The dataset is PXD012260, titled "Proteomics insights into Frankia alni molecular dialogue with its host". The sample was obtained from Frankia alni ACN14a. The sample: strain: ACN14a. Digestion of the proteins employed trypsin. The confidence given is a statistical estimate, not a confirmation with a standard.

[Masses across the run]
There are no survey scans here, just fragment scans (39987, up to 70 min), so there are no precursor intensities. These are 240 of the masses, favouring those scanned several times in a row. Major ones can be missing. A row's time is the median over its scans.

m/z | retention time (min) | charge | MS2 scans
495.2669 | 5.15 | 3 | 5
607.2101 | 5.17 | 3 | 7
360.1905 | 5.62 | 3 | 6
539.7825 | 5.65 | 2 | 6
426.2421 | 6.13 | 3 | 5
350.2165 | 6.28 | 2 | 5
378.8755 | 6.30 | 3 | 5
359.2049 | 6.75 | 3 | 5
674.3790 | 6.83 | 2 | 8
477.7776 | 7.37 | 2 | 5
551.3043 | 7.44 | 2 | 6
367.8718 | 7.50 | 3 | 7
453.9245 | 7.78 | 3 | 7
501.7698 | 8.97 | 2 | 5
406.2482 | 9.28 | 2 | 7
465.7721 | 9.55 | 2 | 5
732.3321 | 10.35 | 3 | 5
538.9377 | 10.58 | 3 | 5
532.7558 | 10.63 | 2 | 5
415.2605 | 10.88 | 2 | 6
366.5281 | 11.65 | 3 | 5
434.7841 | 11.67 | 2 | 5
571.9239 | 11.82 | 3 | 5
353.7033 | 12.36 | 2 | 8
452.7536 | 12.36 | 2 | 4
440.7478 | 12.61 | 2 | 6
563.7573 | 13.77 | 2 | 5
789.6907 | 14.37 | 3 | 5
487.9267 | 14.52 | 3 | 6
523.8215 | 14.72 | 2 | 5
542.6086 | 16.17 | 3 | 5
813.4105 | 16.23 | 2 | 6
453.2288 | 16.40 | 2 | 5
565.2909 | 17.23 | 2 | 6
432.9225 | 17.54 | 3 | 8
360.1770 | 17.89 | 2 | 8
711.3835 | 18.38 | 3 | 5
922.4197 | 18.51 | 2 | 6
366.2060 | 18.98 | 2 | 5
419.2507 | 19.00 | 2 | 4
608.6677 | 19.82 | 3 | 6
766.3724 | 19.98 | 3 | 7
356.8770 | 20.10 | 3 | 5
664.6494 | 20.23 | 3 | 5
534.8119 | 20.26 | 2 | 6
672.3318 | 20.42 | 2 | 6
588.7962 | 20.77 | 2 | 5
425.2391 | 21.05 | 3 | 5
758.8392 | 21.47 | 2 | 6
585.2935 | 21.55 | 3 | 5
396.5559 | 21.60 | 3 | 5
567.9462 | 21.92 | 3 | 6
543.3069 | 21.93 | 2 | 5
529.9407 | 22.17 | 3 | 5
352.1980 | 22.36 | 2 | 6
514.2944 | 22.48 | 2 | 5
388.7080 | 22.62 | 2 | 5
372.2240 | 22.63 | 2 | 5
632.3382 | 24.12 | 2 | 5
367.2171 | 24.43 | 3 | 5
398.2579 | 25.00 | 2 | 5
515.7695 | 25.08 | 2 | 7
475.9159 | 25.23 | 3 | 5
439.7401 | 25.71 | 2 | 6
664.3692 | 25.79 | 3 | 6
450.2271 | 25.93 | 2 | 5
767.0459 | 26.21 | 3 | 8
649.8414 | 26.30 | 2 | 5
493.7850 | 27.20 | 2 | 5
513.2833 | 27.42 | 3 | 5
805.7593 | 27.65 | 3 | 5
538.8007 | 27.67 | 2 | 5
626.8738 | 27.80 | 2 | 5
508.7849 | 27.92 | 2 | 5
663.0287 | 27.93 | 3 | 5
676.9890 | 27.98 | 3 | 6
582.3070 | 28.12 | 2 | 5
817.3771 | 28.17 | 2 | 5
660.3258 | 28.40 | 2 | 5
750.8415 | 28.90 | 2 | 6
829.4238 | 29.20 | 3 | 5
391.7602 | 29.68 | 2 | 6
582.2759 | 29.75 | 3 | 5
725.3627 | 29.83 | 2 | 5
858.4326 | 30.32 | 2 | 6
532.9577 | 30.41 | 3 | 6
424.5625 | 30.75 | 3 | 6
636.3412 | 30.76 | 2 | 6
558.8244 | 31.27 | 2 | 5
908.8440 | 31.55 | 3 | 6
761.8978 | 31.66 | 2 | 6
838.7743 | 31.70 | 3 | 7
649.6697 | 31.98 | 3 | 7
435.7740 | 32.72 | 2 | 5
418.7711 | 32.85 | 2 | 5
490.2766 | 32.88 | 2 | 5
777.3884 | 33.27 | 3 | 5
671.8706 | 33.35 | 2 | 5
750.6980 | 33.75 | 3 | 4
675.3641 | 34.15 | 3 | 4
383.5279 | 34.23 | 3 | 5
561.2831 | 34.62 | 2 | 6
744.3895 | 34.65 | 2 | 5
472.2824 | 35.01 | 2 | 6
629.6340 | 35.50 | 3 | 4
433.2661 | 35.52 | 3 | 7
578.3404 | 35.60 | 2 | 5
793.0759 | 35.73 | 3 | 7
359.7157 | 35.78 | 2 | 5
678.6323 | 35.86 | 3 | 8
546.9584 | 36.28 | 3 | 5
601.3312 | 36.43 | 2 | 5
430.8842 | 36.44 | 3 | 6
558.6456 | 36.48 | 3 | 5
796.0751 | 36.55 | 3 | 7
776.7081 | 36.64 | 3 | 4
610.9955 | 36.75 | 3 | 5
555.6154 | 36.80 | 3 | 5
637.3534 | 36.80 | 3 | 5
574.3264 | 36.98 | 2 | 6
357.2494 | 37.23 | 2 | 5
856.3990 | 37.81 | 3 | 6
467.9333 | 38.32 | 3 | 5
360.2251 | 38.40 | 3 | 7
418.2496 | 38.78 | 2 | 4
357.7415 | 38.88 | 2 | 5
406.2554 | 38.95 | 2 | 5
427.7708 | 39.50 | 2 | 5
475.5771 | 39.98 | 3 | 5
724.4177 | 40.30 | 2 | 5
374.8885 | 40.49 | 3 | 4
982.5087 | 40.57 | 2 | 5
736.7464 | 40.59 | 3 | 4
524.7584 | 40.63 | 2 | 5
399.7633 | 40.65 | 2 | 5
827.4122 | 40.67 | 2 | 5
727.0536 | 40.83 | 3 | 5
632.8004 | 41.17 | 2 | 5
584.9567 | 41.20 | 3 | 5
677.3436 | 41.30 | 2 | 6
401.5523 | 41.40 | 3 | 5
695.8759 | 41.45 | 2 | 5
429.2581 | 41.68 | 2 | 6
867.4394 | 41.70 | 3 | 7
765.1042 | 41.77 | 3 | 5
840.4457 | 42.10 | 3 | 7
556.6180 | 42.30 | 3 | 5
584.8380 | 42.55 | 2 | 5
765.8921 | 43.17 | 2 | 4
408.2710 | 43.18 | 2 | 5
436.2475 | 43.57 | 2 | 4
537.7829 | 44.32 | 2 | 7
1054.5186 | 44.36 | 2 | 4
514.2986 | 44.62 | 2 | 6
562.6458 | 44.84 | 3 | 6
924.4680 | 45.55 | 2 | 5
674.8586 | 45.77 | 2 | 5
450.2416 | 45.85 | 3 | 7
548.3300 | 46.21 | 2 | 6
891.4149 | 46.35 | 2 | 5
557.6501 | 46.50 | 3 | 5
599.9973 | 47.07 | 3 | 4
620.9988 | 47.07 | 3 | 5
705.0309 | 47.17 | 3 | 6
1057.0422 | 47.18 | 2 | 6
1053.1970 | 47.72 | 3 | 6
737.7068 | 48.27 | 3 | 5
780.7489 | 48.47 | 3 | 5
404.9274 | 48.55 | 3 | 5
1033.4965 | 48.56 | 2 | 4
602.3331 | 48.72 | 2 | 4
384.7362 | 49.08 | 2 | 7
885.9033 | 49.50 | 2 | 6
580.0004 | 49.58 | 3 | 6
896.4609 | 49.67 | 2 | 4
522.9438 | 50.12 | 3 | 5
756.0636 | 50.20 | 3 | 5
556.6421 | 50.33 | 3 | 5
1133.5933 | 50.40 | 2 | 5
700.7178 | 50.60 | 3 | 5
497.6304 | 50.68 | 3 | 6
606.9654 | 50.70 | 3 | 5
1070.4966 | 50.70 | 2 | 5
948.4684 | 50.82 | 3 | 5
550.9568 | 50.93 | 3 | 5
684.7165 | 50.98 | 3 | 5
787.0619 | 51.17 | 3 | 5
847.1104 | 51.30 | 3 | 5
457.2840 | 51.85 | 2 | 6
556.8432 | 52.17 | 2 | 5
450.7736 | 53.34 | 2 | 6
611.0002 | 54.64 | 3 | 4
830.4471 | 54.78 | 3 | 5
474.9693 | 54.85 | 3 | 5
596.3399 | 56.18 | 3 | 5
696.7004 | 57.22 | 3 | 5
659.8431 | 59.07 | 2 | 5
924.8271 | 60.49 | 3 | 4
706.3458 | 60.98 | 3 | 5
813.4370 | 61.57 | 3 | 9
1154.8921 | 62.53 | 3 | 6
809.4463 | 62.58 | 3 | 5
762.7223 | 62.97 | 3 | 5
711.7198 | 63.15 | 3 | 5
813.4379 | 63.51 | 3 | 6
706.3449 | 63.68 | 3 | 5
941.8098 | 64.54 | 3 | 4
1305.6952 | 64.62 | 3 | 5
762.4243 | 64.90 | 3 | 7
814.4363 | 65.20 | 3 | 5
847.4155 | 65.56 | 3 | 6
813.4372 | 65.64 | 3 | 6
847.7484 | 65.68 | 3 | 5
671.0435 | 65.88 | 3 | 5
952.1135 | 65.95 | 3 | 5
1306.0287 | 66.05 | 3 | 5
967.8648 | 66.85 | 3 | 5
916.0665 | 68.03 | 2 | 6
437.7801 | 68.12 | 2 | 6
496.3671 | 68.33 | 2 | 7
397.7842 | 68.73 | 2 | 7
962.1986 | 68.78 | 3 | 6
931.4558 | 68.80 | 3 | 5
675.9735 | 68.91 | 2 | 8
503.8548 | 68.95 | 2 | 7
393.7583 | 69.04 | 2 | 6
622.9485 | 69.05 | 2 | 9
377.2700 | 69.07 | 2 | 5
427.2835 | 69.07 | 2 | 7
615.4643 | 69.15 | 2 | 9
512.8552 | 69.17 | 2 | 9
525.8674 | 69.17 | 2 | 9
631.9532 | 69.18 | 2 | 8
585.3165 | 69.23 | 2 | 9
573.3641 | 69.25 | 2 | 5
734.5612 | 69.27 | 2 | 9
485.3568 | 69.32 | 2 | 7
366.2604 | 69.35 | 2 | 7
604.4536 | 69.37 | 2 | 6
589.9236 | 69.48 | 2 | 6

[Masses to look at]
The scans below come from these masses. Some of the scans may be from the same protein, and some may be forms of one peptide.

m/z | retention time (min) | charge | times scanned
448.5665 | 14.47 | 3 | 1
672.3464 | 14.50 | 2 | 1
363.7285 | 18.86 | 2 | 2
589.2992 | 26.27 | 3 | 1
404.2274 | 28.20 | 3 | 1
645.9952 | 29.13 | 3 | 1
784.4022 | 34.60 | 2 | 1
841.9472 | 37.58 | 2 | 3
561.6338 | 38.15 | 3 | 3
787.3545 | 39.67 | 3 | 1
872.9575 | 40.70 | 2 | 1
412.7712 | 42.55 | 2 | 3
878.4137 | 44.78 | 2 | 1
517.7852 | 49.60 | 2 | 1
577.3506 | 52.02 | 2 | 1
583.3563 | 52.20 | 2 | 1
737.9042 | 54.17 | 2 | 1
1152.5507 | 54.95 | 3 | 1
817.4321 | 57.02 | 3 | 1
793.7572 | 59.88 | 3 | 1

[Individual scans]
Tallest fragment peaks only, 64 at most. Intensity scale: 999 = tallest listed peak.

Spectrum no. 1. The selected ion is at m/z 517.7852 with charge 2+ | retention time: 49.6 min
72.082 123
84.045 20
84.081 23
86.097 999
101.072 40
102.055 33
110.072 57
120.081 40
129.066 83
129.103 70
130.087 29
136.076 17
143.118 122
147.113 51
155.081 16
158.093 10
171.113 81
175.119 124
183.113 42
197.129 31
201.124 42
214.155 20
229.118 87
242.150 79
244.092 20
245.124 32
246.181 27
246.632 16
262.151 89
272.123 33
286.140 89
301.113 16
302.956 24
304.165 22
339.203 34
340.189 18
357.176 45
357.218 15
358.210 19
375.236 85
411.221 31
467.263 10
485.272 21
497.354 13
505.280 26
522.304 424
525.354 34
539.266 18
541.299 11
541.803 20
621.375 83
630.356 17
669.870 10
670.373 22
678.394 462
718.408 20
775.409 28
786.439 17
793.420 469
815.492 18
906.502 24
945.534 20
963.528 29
Peak labels: V immonium 72.082 | L/I immonium 86.097 | a2 101.072 | F immonium 120.081 | b2 129.066 | internal GL-CO 143.118 | y1-NH3 158.093 | internal GL 171.113 | y1 175.119 | internal LS-H2O 183.113 | internal LS 201.124 | a3 214.155 | internal LD 229.118 | b3 242.150 | y2-NH3 245.124 | y2 262.151 | internal DGV 272.123 | internal GLD 286.140 | internal GVF 304.165 | b4 357.176 | y3-NH3 358.210 | y3 375.236 | y4-NH3 505.280 | y4 522.304 | y5 621.375 | y6 678.394 | y7-H2O 775.409 | y7 793.420 | y8 906.502 | y9 963.528
What it could be:
1) AGLDGVFLSR (99%)
From: Asparaginase (FRAAL0720, Q0RSR6)

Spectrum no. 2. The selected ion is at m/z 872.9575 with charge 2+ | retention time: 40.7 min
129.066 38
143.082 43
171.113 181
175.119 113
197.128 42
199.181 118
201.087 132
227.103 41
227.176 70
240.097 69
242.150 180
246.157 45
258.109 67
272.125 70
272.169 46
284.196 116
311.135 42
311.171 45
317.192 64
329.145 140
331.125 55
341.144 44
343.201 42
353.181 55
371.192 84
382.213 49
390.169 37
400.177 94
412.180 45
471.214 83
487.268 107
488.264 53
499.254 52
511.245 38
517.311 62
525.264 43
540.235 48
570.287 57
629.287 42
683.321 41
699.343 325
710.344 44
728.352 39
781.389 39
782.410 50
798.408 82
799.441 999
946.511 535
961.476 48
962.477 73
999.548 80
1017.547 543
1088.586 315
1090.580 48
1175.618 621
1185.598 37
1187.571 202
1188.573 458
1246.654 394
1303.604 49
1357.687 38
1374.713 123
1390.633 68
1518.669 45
Peak labels: internal AA 143.082 | b2 171.113 | y1 175.119 | internal AE 201.087 | internal EQ-H2O 240.097 | b3 242.150 | y2 246.157 | internal EQ 258.109 | internal AAE 272.125 | internal AEQ-H2O 311.135 | y3 317.192 | internal AEQ 329.145 | b4-H2O 353.181 | b4 371.192 | b5 499.254 | y5 517.311 | b6 570.287 | b8-H2O 710.344 | b8 728.352 | b9-H2O 781.389 | y8-NH3 782.410 | y8 799.441 | y9 946.511 | y10-H2O 999.548 | y10 1017.547 | y11 1088.586 | y12 1175.618 | y13 1246.654 | y14-NH3 1357.687 | y14 1374.713
What it could be:
1) VAAEQASAAFPNASLAAR (90%)
From: Methyltransferase (FRAAL1695, Q0RQ28)

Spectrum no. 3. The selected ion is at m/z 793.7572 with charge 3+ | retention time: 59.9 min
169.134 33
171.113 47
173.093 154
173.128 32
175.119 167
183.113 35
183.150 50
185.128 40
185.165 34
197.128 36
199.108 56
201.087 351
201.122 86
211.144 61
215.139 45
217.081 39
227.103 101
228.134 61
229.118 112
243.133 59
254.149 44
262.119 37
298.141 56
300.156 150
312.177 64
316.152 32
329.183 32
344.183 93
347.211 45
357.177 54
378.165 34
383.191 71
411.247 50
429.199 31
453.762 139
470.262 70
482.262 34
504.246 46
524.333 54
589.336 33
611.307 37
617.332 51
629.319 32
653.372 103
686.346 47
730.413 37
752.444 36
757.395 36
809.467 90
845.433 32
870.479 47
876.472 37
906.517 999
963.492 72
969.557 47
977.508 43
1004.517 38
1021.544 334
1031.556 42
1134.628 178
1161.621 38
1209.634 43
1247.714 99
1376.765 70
Peak labels: internal GL 171.113 | a2 173.093 | internal SL-CO 173.128 | y1 175.119 | internal SL-H2O 183.113 | b2 201.087 | internal SL 201.122 | internal LE-CO 215.139 | internal ES 217.081 | internal GGL 228.134 | internal EV 229.118 | internal LE 243.133 | internal PGV 254.149 | internal FGG 262.119 | internal VES-H2O 298.141 | b3 300.156 | y2 312.177 | internal VES 316.152 | internal GGLE 357.177 | internal IDPG 383.191 | y3 411.247 | b4 429.199 | y8++ 453.762 | y4 524.333 | b6-H2O 611.307 | b6 629.319 | y5 653.372 | y6 752.444 | y7 809.467 | y8 906.517 | y9-NH3 1004.517 | y9 1021.544 | y19-H2O++ 1031.556 | y10 1134.628 | y11 1247.714 | y12 1376.765
What it could be:
1) AEVESLFGGLELIDPGVELVHR (99%)
From: Methyltransferase (FRAAL1695, Q0RQ28)

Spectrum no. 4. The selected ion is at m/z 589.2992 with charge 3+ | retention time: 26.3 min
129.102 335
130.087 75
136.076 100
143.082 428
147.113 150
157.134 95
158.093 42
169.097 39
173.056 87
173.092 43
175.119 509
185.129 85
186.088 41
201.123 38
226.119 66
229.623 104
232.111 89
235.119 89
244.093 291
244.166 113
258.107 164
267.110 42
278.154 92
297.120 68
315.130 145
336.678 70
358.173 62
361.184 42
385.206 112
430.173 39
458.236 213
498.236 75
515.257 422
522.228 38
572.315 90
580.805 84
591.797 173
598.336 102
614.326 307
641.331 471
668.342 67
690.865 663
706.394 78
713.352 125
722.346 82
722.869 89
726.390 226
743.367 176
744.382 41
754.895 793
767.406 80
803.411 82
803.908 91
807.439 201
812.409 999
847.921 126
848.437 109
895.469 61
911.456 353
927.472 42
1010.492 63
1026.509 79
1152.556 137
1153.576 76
Peak labels: b2 143.082 | y1-NH3 158.093 | internal PA 169.097 | internal DG 173.056 | y1 175.119 | y4++ 229.623 | internal ADG 244.093 | b3 258.107 | b4-H2O 297.120 | b4 315.130 | y3 361.184 | y4 458.236 | y5 515.257 | y11++ 591.797 | y6 614.326 | y12++ 641.331 | y13++ 690.865 | b16-H2O++ 722.869 | y14++ 726.390 | y7 743.367 | y15++ 754.895 | y16++ 812.409 | y17++ 847.921 | y9 911.456 | b12 1152.556
What it could be:
1) AADGAVVRDPAEVGPGER (99%)
From: Exodeoxyribonuclease 7 large subunit (xseA, Q0RCQ2)

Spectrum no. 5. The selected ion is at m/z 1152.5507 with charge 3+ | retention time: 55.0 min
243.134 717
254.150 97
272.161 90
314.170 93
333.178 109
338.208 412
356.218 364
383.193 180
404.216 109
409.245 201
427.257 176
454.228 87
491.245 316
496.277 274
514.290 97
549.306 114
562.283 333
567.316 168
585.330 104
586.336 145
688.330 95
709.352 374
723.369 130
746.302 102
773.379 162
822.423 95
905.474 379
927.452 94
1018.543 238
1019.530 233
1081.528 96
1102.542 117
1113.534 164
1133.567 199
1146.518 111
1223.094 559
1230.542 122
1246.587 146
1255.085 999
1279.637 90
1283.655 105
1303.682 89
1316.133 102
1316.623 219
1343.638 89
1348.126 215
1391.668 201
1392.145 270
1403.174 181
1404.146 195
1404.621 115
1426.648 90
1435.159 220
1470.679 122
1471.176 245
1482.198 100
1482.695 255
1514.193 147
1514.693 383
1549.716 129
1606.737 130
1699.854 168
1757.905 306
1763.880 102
Peak labels: none
What it could be: unidentified

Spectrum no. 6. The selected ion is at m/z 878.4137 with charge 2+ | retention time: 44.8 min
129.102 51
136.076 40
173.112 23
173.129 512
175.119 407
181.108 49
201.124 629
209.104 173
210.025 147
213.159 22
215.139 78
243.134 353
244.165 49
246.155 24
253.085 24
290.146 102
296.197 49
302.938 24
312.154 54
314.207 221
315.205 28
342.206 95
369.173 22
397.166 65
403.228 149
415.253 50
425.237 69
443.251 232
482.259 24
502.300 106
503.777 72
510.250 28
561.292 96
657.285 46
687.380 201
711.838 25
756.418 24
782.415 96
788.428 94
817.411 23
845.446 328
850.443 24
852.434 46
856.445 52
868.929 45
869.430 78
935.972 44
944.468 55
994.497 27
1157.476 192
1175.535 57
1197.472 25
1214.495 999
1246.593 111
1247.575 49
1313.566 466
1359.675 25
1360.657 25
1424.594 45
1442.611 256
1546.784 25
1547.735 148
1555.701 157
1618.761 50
Peak labels: y1 175.119 | a2 181.108 | b2 209.104 | a4 369.173 | b4 397.166 | b5 510.250 | y7 756.418 | y10 1175.535 | y11 1246.593 | y12 1359.675 | y14 1547.735 | y15 1618.761
What it could be:
1) HAGMIAC(cam)C(cam)VAAGWPVR (90%)
From: Asparaginase (FRAAL0720, Q0RSR6)

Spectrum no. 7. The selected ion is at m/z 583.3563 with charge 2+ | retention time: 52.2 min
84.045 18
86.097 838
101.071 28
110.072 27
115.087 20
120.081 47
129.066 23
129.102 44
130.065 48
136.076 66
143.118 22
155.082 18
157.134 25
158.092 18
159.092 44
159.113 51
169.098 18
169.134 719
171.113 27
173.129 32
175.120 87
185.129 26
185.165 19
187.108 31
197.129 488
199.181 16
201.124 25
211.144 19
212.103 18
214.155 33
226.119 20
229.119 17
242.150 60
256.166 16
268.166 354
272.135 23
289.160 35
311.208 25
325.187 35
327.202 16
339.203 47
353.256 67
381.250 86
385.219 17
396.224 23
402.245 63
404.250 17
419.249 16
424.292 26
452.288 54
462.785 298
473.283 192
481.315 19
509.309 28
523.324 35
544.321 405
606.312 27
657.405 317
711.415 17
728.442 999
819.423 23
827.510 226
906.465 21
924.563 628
Peak labels: L/I immonium 86.097 | a2 101.071 | b2 129.066 | internal GI-CO 143.118 | internal AL-CO 157.134 | y1-NH3 158.092 | internal PV-CO 169.134 | internal GI 171.113 | y1 175.120 | internal AL 185.129 | internal PV 197.129 | internal IP 211.144 | a3 214.155 | b3 242.150 | internal ALA 256.166 | internal GIP 268.166 | y2-NH3 272.135 | y2 289.160 | a4 311.208 | internal ALAA 327.202 | b4 339.203 | internal IPVA 381.250 | y3-NH3 385.219 | y3 402.245 | internal PVALA 452.288 | y9++ 462.785 | y4 473.283 | a6 481.315 | b6 509.309 | internal PVALAA 523.324 | y5 544.321 | y6 657.405 | y7-NH3 711.415 | y7 728.442 | y8 827.510 | y9 924.563
What it could be:
1) AGIPVALAALNR (99%)
From: Asparaginase (FRAAL0720, Q0RSR6)

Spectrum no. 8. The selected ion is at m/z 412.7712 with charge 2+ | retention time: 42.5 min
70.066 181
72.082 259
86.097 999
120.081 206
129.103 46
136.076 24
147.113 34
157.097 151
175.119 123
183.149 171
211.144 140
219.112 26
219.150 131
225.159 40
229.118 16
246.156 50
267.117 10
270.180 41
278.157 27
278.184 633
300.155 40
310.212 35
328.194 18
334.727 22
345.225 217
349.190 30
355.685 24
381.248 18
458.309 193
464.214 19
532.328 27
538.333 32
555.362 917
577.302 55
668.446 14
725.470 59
Peak labels: P immonium 70.066 | V immonium 72.082 | L/I immonium 86.097 | a2 129.103 | b2 157.097 | y1 175.119 | internal LP-CO 183.149 | internal LP 211.144 | y2 246.156 | b3 270.180 | y5++ 278.184 | internal PLV 310.212 | y3-NH3 328.194 | y6++ 334.727 | y3 345.225 | internal GLPL 381.248 | y4 458.309 | y5-NH3 538.333 | y5 555.362 | y6 668.446 | y7 725.470
What it could be:
1) VGLPLVAR (99%)
From: Methyltransferase (Partial match) (FRAAL5043, Q0RFQ8)

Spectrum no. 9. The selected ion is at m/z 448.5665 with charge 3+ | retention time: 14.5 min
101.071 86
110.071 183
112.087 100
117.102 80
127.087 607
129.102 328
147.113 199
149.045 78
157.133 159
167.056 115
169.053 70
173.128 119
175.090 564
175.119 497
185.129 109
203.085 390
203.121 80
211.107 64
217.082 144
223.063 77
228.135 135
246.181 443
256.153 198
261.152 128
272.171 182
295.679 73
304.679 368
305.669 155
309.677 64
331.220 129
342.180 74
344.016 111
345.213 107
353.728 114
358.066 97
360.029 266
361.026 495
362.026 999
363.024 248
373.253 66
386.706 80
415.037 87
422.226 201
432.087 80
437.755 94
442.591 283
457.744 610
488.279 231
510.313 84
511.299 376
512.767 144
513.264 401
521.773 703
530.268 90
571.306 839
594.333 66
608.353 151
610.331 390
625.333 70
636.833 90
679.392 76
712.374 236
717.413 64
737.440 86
Peak labels: Q immonium 101.071 | R-NH3 immonium 112.087 | a2 175.090 | y1 175.119 | b2 203.085 | y2 331.220 | y6-H2O++ 342.180 | y7++ 386.706 | y8++ 422.226 | y9++ 457.744 | y10-H2O++ 512.767 | y10-NH3++ 513.264 | y10++ 521.773 | y11++ 571.306 | y12++ 636.833
What it could be:
1) AMVQAAAGSPERR (99%)
From: Asparaginase (FRAAL0720, Q0RSR6)

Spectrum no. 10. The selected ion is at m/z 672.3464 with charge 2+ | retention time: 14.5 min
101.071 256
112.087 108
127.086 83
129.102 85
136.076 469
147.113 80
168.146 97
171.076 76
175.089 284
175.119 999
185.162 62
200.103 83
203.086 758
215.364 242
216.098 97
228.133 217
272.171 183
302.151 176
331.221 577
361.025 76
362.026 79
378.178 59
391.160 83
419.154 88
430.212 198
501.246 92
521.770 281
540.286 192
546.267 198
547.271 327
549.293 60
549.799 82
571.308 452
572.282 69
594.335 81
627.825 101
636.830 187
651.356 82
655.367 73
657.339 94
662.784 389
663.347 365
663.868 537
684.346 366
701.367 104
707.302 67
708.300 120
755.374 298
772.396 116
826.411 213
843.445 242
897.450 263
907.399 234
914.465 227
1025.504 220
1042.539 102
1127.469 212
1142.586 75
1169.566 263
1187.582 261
The same neutral mass as scan 9, at another charge and at about the same time. Recurring here: that scan's b2, y1, y2, y10++, y11++ and y12++.
Peak labels: Q immonium 101.071 | R-NH3 immonium 112.087 | a2 175.089 | y1 175.119 | internal QA 200.103 | b2 203.086 | internal AGS 216.098 | internal VQ 228.133 | b3 302.151 | y2 331.221 | b4 430.212 | b5 501.246 | y10++ 521.770 | y4-NH3 540.286 | y11++ 571.308 | b6 572.282 | y12-H2O++ 627.825 | y12++ 636.830 | prec-H2O++ 663.347 | y6-NH3 684.346 | y6 701.367 | y7-NH3 755.374 | y7 772.396 | y8-NH3 826.411 | y8 843.445 | y9-NH3 897.450 | y9 914.465 | y10-NH3 1025.504 | y10 1042.539 | b12 1169.566
What it could be:
1) AMVQAAAGSPERR (99%)
From: Asparaginase (FRAAL0720, Q0RSR6)

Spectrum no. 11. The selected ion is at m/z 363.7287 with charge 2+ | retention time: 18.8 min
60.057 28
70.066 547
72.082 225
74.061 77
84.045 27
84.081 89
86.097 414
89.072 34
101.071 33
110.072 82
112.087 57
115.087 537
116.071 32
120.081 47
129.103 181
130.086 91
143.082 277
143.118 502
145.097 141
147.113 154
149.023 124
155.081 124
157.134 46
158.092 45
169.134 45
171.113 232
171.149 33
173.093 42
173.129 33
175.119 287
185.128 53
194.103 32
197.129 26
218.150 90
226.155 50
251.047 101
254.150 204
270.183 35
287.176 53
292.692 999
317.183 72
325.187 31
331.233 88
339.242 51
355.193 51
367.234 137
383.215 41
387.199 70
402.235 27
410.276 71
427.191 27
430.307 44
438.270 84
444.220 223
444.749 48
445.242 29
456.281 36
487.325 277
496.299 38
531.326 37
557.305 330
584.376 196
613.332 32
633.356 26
Peak labels: P immonium 70.066 | V immonium 72.082 | K-NH3 immonium 84.081 | L/I immonium 86.097 | a2 115.087 | y1-H2O 129.103 | y1-NH3 130.086 | b2 143.082 | y1 147.113 | internal PG 155.081 | internal LA-CO 157.134 | internal LA 185.128 | y2 218.150 | internal PGV 254.150 | internal GVL 270.183 | y6++ 292.692 | internal APGV 325.187 | y3 331.233 | internal PGVL 367.234 | y4 430.307 | internal PGVLA 438.270 | y5 487.325 | y6 584.376
What it could be:
1) AAPGVLAK (99%)
From: Asparaginase (FRAAL0720, Q0RSR6)

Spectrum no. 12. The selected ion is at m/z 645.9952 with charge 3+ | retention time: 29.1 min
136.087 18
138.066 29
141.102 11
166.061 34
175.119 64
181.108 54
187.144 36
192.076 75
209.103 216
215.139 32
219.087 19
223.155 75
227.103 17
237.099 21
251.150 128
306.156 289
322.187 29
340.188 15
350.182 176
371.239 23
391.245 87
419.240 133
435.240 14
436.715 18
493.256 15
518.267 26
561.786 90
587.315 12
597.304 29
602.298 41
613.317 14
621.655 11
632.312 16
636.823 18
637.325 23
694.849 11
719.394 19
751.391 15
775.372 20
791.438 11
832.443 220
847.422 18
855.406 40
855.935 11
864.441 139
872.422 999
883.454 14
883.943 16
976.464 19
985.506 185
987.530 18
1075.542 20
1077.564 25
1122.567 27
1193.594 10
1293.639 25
Peak labels: y1 175.119 | a2 181.108 | b2 209.103 | internal PE 227.103 | b3 306.156 | internal PEL 340.188 | y3-CH4SO 371.239 | y3 435.240 | y5-CH4SO 587.315 | y13++ 694.849 | y14-CH4SO++ 719.394 | y14++ 751.391 | y16-CH4SO++ 832.443 | y16-NH3++ 855.935 | y16++ 864.441 | b17-H2O++ 872.422
What it could be:
1) AHPELVGGVGRPDTDLM(ox)R (85%)
From: Asparaginase (FRAAL0720, Q0RSR6)

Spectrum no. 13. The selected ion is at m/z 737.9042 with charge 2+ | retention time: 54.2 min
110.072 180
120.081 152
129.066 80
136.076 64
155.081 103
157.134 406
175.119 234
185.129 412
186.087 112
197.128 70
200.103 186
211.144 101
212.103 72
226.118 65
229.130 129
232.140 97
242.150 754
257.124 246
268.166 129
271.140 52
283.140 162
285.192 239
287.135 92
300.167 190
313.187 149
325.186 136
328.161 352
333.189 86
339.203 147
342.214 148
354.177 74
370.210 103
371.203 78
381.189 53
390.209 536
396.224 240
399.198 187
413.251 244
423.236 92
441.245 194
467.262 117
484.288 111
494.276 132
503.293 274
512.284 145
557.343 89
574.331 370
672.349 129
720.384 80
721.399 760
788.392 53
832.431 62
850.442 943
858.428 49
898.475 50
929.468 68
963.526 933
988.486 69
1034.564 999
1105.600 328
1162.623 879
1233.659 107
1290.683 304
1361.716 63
Peak labels: F immonium 120.081 | internal AG 129.066 | a2 157.134 | y1 175.119 | b2 185.129 | internal GAG 186.087 | internal AGA 200.103 | y2 232.140 | b3 242.150 | internal AGAG 257.124 | internal AGAA 271.140 | a4 285.192 | b4 313.187 | y3 333.189 | a5 342.214 | b5 370.210 | y4 390.209 | a6 413.251 | b6-H2O 423.236 | b6 441.245 | a7 484.288 | b7-H2O 494.276 | y5 503.293 | b7 512.284 | y6 574.331 | y7 721.399 | y8-H2O 832.431 | y8 850.442 | y9 963.526 | y10 1034.564 | y11 1105.600 | y12 1162.623 | y13 1233.659 | y14 1290.683 | y15 1361.716
What it could be:
1) LAGAGAALEFAIGTGR (99%)
From: Methyltransferase (Partial match) (FRAAL5043, Q0RFQ8)

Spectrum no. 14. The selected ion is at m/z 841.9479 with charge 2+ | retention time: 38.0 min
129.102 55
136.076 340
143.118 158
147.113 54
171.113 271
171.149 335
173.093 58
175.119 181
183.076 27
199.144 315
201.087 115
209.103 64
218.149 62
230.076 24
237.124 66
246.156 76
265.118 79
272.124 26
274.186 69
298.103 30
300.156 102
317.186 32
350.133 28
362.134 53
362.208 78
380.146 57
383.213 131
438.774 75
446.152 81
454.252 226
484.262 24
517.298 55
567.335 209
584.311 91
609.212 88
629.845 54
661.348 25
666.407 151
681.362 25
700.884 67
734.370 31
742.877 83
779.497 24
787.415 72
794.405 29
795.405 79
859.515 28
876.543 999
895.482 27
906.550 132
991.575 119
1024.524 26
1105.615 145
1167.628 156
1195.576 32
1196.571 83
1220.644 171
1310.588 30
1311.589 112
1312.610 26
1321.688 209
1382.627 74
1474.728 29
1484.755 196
Peak labels: Y immonium 136.076 | a2 171.149 | y1 175.119 | b2 199.144 | internal AH 209.103 | internal DN 230.076 | internal YT-CO 237.124 | y2 246.156 | internal YT 265.118 | internal YTD-H2O 362.134 | b3 362.208 | internal YTD 380.146 | y3 383.213 | y8++ 438.774 | internal TDND 446.152 | y4 454.252 | y5 567.335 | y12++ 661.348 | y6 666.407 | y13-NH3++ 734.370 | y13++ 742.877 | y7 779.497 | y8-NH3 859.515 | y8 876.543 | y9 991.575 | y10 1105.615 | y11 1220.644 | y12 1321.688 | y13 1484.755
What it could be:
1) VVYTDNDPIVLAHAR (99%)
From: Methyltransferase (FRAAL1695, Q0RQ28)

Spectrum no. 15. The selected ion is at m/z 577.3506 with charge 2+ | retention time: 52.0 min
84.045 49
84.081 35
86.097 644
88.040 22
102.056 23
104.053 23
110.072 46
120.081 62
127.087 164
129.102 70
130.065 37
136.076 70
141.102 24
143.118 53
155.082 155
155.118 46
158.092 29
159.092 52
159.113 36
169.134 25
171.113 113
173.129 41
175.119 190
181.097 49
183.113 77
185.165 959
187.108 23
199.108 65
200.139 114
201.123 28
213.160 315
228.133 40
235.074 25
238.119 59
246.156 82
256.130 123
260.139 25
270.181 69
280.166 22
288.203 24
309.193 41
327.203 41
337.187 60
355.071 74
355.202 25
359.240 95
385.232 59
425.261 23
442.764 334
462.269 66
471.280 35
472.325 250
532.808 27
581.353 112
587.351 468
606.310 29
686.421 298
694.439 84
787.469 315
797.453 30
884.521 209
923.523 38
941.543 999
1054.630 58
Peak labels: L/I immonium 86.097 | D immonium 88.040 | internal GP-CO 127.087 | internal LG-CO 143.118 | internal GP 155.082 | y1-NH3 158.092 | internal LG 171.113 | internal TV-CO 173.129 | y1 175.119 | internal PT-H2O 181.097 | internal TV-H2O 183.113 | a2 185.165 | internal PT 199.108 | internal TV 201.123 | b2 213.160 | internal GPT-H2O 238.119 | y2 246.156 | internal GPT 256.130 | b3 270.181 | y3 359.240 | y7-H2O++ 385.232 | y8++ 442.764 | y9-H2O++ 462.269 | y9++ 471.280 | y4 472.325 | y5 587.351 | y6 686.421 | y7 787.469 | y8 884.521 | y9-H2O 923.523 | y9 941.543 | y10 1054.630
What it could be:
1) VLGPTVDLLAR (99%)
From: Methyltransferase (Partial match) (FRAAL5043, Q0RFQ8)

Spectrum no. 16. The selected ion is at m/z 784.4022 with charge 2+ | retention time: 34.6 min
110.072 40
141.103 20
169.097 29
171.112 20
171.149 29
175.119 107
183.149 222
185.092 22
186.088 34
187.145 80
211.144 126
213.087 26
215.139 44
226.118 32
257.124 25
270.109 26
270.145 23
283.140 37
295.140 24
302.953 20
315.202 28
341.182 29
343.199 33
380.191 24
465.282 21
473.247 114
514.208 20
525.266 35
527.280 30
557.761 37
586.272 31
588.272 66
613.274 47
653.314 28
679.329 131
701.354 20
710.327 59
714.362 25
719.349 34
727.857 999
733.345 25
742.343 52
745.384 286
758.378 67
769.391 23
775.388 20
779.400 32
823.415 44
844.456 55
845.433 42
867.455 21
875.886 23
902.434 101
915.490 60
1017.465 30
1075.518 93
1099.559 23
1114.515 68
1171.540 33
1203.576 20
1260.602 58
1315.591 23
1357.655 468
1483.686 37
Peak labels: internal AV 171.112 | y1 175.119 | a2 183.149 | internal GQ 186.088 | b2 211.144 | internal PGQ 283.140 | internal PPGQ 380.191 | internal PGQC(cam)A 514.208 | internal PGQC(cam)AV 613.274 | b6 653.314 | y13++ 679.329 | y14-NH3++ 719.349 | y14++ 727.857 | y7 745.384 | prec-H2O++ 775.388 | b8 823.415 | y8 844.456 | y9 915.490 | y10 1075.518 | y11 1203.576 | y12 1260.602 | y13 1357.655
What it could be:
1) LPPGQC(cam)AVPISTGDR (99%)
From: Methyltransferase (Partial match) (FRAAL5043, Q0RFQ8)

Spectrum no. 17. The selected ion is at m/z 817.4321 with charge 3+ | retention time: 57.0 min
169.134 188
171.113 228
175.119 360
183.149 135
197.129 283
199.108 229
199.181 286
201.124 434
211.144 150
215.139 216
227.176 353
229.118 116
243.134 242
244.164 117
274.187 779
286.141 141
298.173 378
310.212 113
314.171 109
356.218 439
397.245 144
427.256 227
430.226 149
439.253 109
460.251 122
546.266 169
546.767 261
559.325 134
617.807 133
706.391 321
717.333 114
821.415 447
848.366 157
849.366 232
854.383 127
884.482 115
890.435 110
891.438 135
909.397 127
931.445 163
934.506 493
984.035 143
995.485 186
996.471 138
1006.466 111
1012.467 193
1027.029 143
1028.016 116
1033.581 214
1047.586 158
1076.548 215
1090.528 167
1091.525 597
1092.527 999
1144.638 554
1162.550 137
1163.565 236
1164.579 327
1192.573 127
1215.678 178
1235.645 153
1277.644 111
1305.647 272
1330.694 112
Peak labels: a2 171.113 | y1 175.119 | b2 199.108 | y2 274.187 | internal VAD 286.141 | b3 298.173 | b4 397.245 | internal PLLD 439.253 | y4 460.251 | y5 559.325 | b12++ 617.807 | y6 706.391 | y7 821.415 | y16++ 891.438 | y8 934.506 | y19++ 1027.029 | y9 1047.586 | y20++ 1076.548 | y10 1144.638 | y11 1215.678 | a13 1277.644 | b13 1305.647 | y12 1330.694
What it could be:
1) TPVVSAIGHEQDAPLLDFVADVR selected as M+1 (99%)
From: Exodeoxyribonuclease 7 large subunit (xseA, Q0RCQ2)

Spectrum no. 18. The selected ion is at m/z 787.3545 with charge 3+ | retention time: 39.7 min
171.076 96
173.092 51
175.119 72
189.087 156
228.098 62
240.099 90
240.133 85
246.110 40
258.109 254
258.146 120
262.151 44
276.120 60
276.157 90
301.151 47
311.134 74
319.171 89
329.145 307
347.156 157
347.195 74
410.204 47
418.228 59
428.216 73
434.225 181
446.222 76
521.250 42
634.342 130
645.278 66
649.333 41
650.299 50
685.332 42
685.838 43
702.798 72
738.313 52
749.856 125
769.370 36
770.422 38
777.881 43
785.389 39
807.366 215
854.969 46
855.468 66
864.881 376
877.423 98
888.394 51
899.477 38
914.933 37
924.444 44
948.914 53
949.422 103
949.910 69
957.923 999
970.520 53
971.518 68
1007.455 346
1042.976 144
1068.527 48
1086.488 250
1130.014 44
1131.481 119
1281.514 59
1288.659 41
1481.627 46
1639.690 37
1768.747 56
Peak labels: b2-H2O 171.076 | internal TA 173.092 | b2 189.087 | internal SSA-H2O 228.098 | internal SSA 246.110 | b3-H2O 258.109 | y2-H2O 258.146 | b3 276.120 | y2 276.157 | b4-H2O 329.145 | b4 347.156 | y3 347.195 | a5 418.228 | b5-H2O 428.216 | y4 434.225 | b5 446.222 | y6 634.342 | y12++ 685.332 | y12++ M+1 685.838 | y13++ 749.856 | y14++ 807.366 | y15++ 864.881 | y16-H2O++ 948.914 | y16-NH3++ 949.422 | y16++ 957.923 | b18++ 1007.455 | b19++ 1042.976 | y9 1068.527 | y19++ 1086.488 | y20++ 1130.014
What it could be:
1) TSSAVWDDETAERYDSISAEK (99%)
From: Methyltransferase (Partial match) (FRAAL5043, Q0RFQ8)

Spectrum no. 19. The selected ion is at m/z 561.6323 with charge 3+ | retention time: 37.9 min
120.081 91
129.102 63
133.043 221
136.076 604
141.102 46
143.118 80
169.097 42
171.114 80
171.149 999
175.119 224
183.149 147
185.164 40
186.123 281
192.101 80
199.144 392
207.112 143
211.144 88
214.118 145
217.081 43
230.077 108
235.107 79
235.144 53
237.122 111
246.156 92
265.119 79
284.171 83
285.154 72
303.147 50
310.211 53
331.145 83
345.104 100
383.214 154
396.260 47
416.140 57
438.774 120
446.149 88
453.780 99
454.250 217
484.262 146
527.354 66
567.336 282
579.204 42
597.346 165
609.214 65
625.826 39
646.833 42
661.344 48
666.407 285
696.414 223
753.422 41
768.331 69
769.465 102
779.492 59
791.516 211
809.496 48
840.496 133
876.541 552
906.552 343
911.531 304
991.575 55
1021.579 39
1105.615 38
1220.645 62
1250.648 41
The same neutral mass as scan 14, in a different charge state and at about the same time. Shared peaks include that scan's y6, y7, y8, y8++, y9, y10, y11 and y12++.
Peak labels: Y immonium 136.076 | a2 171.149 | y1 175.119 | internal PI-CO 183.149 | b2 199.144 | internal PI 211.144 | internal TD 217.081 | internal DN 230.077 | internal YT-CO 237.122 | y2 246.156 | internal YT 265.119 | y5++ 284.171 | internal PIV 310.211 | internal DND 345.104 | y3 383.214 | y8++ 438.774 | internal TDND 446.149 | y4 454.250 | y5 567.336 | y12++ 661.344 | y6 666.407 | y7 779.492 | y8 876.541 | y9 991.575 | y10 1105.615 | y11 1220.645
What it could be:
1) VVYTDNDPIVLAHAR (75%)
2) VVYADNDPIVLTHAR (20%)
From: Methyltransferase (FRAAL1695, Q0RQ28), if the peptide is right

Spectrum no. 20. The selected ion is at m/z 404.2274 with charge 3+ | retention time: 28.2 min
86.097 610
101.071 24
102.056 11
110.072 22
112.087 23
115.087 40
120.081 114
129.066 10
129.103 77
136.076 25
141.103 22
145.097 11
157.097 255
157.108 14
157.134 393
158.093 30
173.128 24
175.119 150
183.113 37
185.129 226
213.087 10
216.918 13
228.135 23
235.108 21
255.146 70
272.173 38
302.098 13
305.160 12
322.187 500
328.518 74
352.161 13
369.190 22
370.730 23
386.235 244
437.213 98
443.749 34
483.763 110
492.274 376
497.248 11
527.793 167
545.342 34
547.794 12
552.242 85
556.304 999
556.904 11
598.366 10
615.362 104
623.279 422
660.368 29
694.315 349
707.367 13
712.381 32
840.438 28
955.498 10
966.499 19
Peak labels: internal GA-CO 101.071 | R-NH3 immonium 112.087 | F immonium 120.081 | internal GA 129.066 | a2 129.103 | b2 157.097 | y1-H2O 157.108 | y1-NH3 158.093 | y1 175.119 | internal PD 213.087 | b3 228.135 | y2-NH3 255.146 | y2 272.173 | y8+++ 328.518 | internal PDR 369.190 | y6++ 386.235 | y7++ 443.749 | y8-NH3++ 483.763 | y8++ 492.274 | y9++ 527.793 | y10-NH3++ 547.794 | y10++ 556.304 | y5 615.362 | internal PDRPVF 712.381
What it could be:
1) VGAPDRPVFPR (99%)
From: Asparaginase (FRAAL0720, Q0RSR6)
Probably mixed in: LAADDFR, charge 2, m/z 404.20; its peaks: b2 185.129 | y2 322.187 | y3 437.213 | y4 552.242 | y5 623.279 | y6 694.315

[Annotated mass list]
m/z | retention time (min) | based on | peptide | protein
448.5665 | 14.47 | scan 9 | AMVQAAAGSPERR | Asparaginase (Q0RSR6)
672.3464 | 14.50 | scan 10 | AMVQAAAGSPERR | Asparaginase (Q0RSR6)
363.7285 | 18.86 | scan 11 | AAPGVLAK | Asparaginase (Q0RSR6)
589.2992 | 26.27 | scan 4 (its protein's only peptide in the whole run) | AADGAVVRDPAEVGPGER | xseA (rests on one peptide)
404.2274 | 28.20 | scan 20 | VGAPDRPVFPR | Asparaginase (Q0RSR6)
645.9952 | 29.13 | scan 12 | AHPELVGGVGRPDTDLM(ox)R | Asparaginase (Q0RSR6)
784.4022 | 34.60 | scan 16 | LPPGQC(cam)AVPISTGDR | Methyltransferase (Partial match) (Q0RFQ8)
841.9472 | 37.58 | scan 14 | VVYTDNDPIVLAHAR | Methyltransferase (Q0RQ28)
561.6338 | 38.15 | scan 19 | VVYTDNDPIVLAHAR (uncertain) | Methyltransferase (Q0RQ28), if the peptide is right
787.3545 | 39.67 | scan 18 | TSSAVWDDETAERYDSISAEK | Methyltransferase (Partial match) (Q0RFQ8)
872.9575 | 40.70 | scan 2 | VAAEQASAAFPNASLAAR | Methyltransferase (Q0RQ28)
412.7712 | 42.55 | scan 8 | VGLPLVAR | Methyltransferase (Partial match) (Q0RFQ8)
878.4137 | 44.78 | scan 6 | HAGMIAC(cam)C(cam)VAAGWPVR | Asparaginase (Q0RSR6)
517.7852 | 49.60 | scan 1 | AGLDGVFLSR | Asparaginase (Q0RSR6)
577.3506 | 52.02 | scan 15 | VLGPTVDLLAR | Methyltransferase (Partial match) (Q0RFQ8)
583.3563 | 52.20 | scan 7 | AGIPVALAALNR | Asparaginase (Q0RSR6)
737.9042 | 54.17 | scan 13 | LAGAGAALEFAIGTGR | Methyltransferase (Partial match) (Q0RFQ8)
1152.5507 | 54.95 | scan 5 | unassigned | -
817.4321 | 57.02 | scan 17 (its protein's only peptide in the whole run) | TPVVSAIGHEQDAPLLDFVADVR selected as M+1 | xseA (rests on one peptide)
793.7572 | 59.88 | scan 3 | AEVESLFGGLELIDPGVELVHR | Methyltransferase (Q0RQ28)

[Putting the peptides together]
- Scans 1, 6, 7, 9, 10, 11, 12 and 20: 7 peptides of Asparaginase (FRAAL0720, Q0RSR6). These scans cover residues 45-55, 69-78, 150-165, 216-228, 235-260 and 288-299 of its 343 residues.
- Scans 2, 3 and 14: 3 peptides of Methyltransferase (FRAAL1695, Q0RQ28). These scans cover residues 54-71, 119-133 and 240-261 of its 287 residues. Scan 19 may belong here too.
- Scans 4 and 17: 2 peptides of Exodeoxyribonuclease 7 large subunit (xseA, Q0RCQ2). These scans cover residues 175-197 and 312-329 of its 346 residues.
- Scans 8, 13, 15, 16 and 18: 5 peptides of Methyltransferase (Partial match) (FRAAL5043, Q0RFQ8). These scans cover residues 63-83, 88-122 and 212-226 of its 312 residues.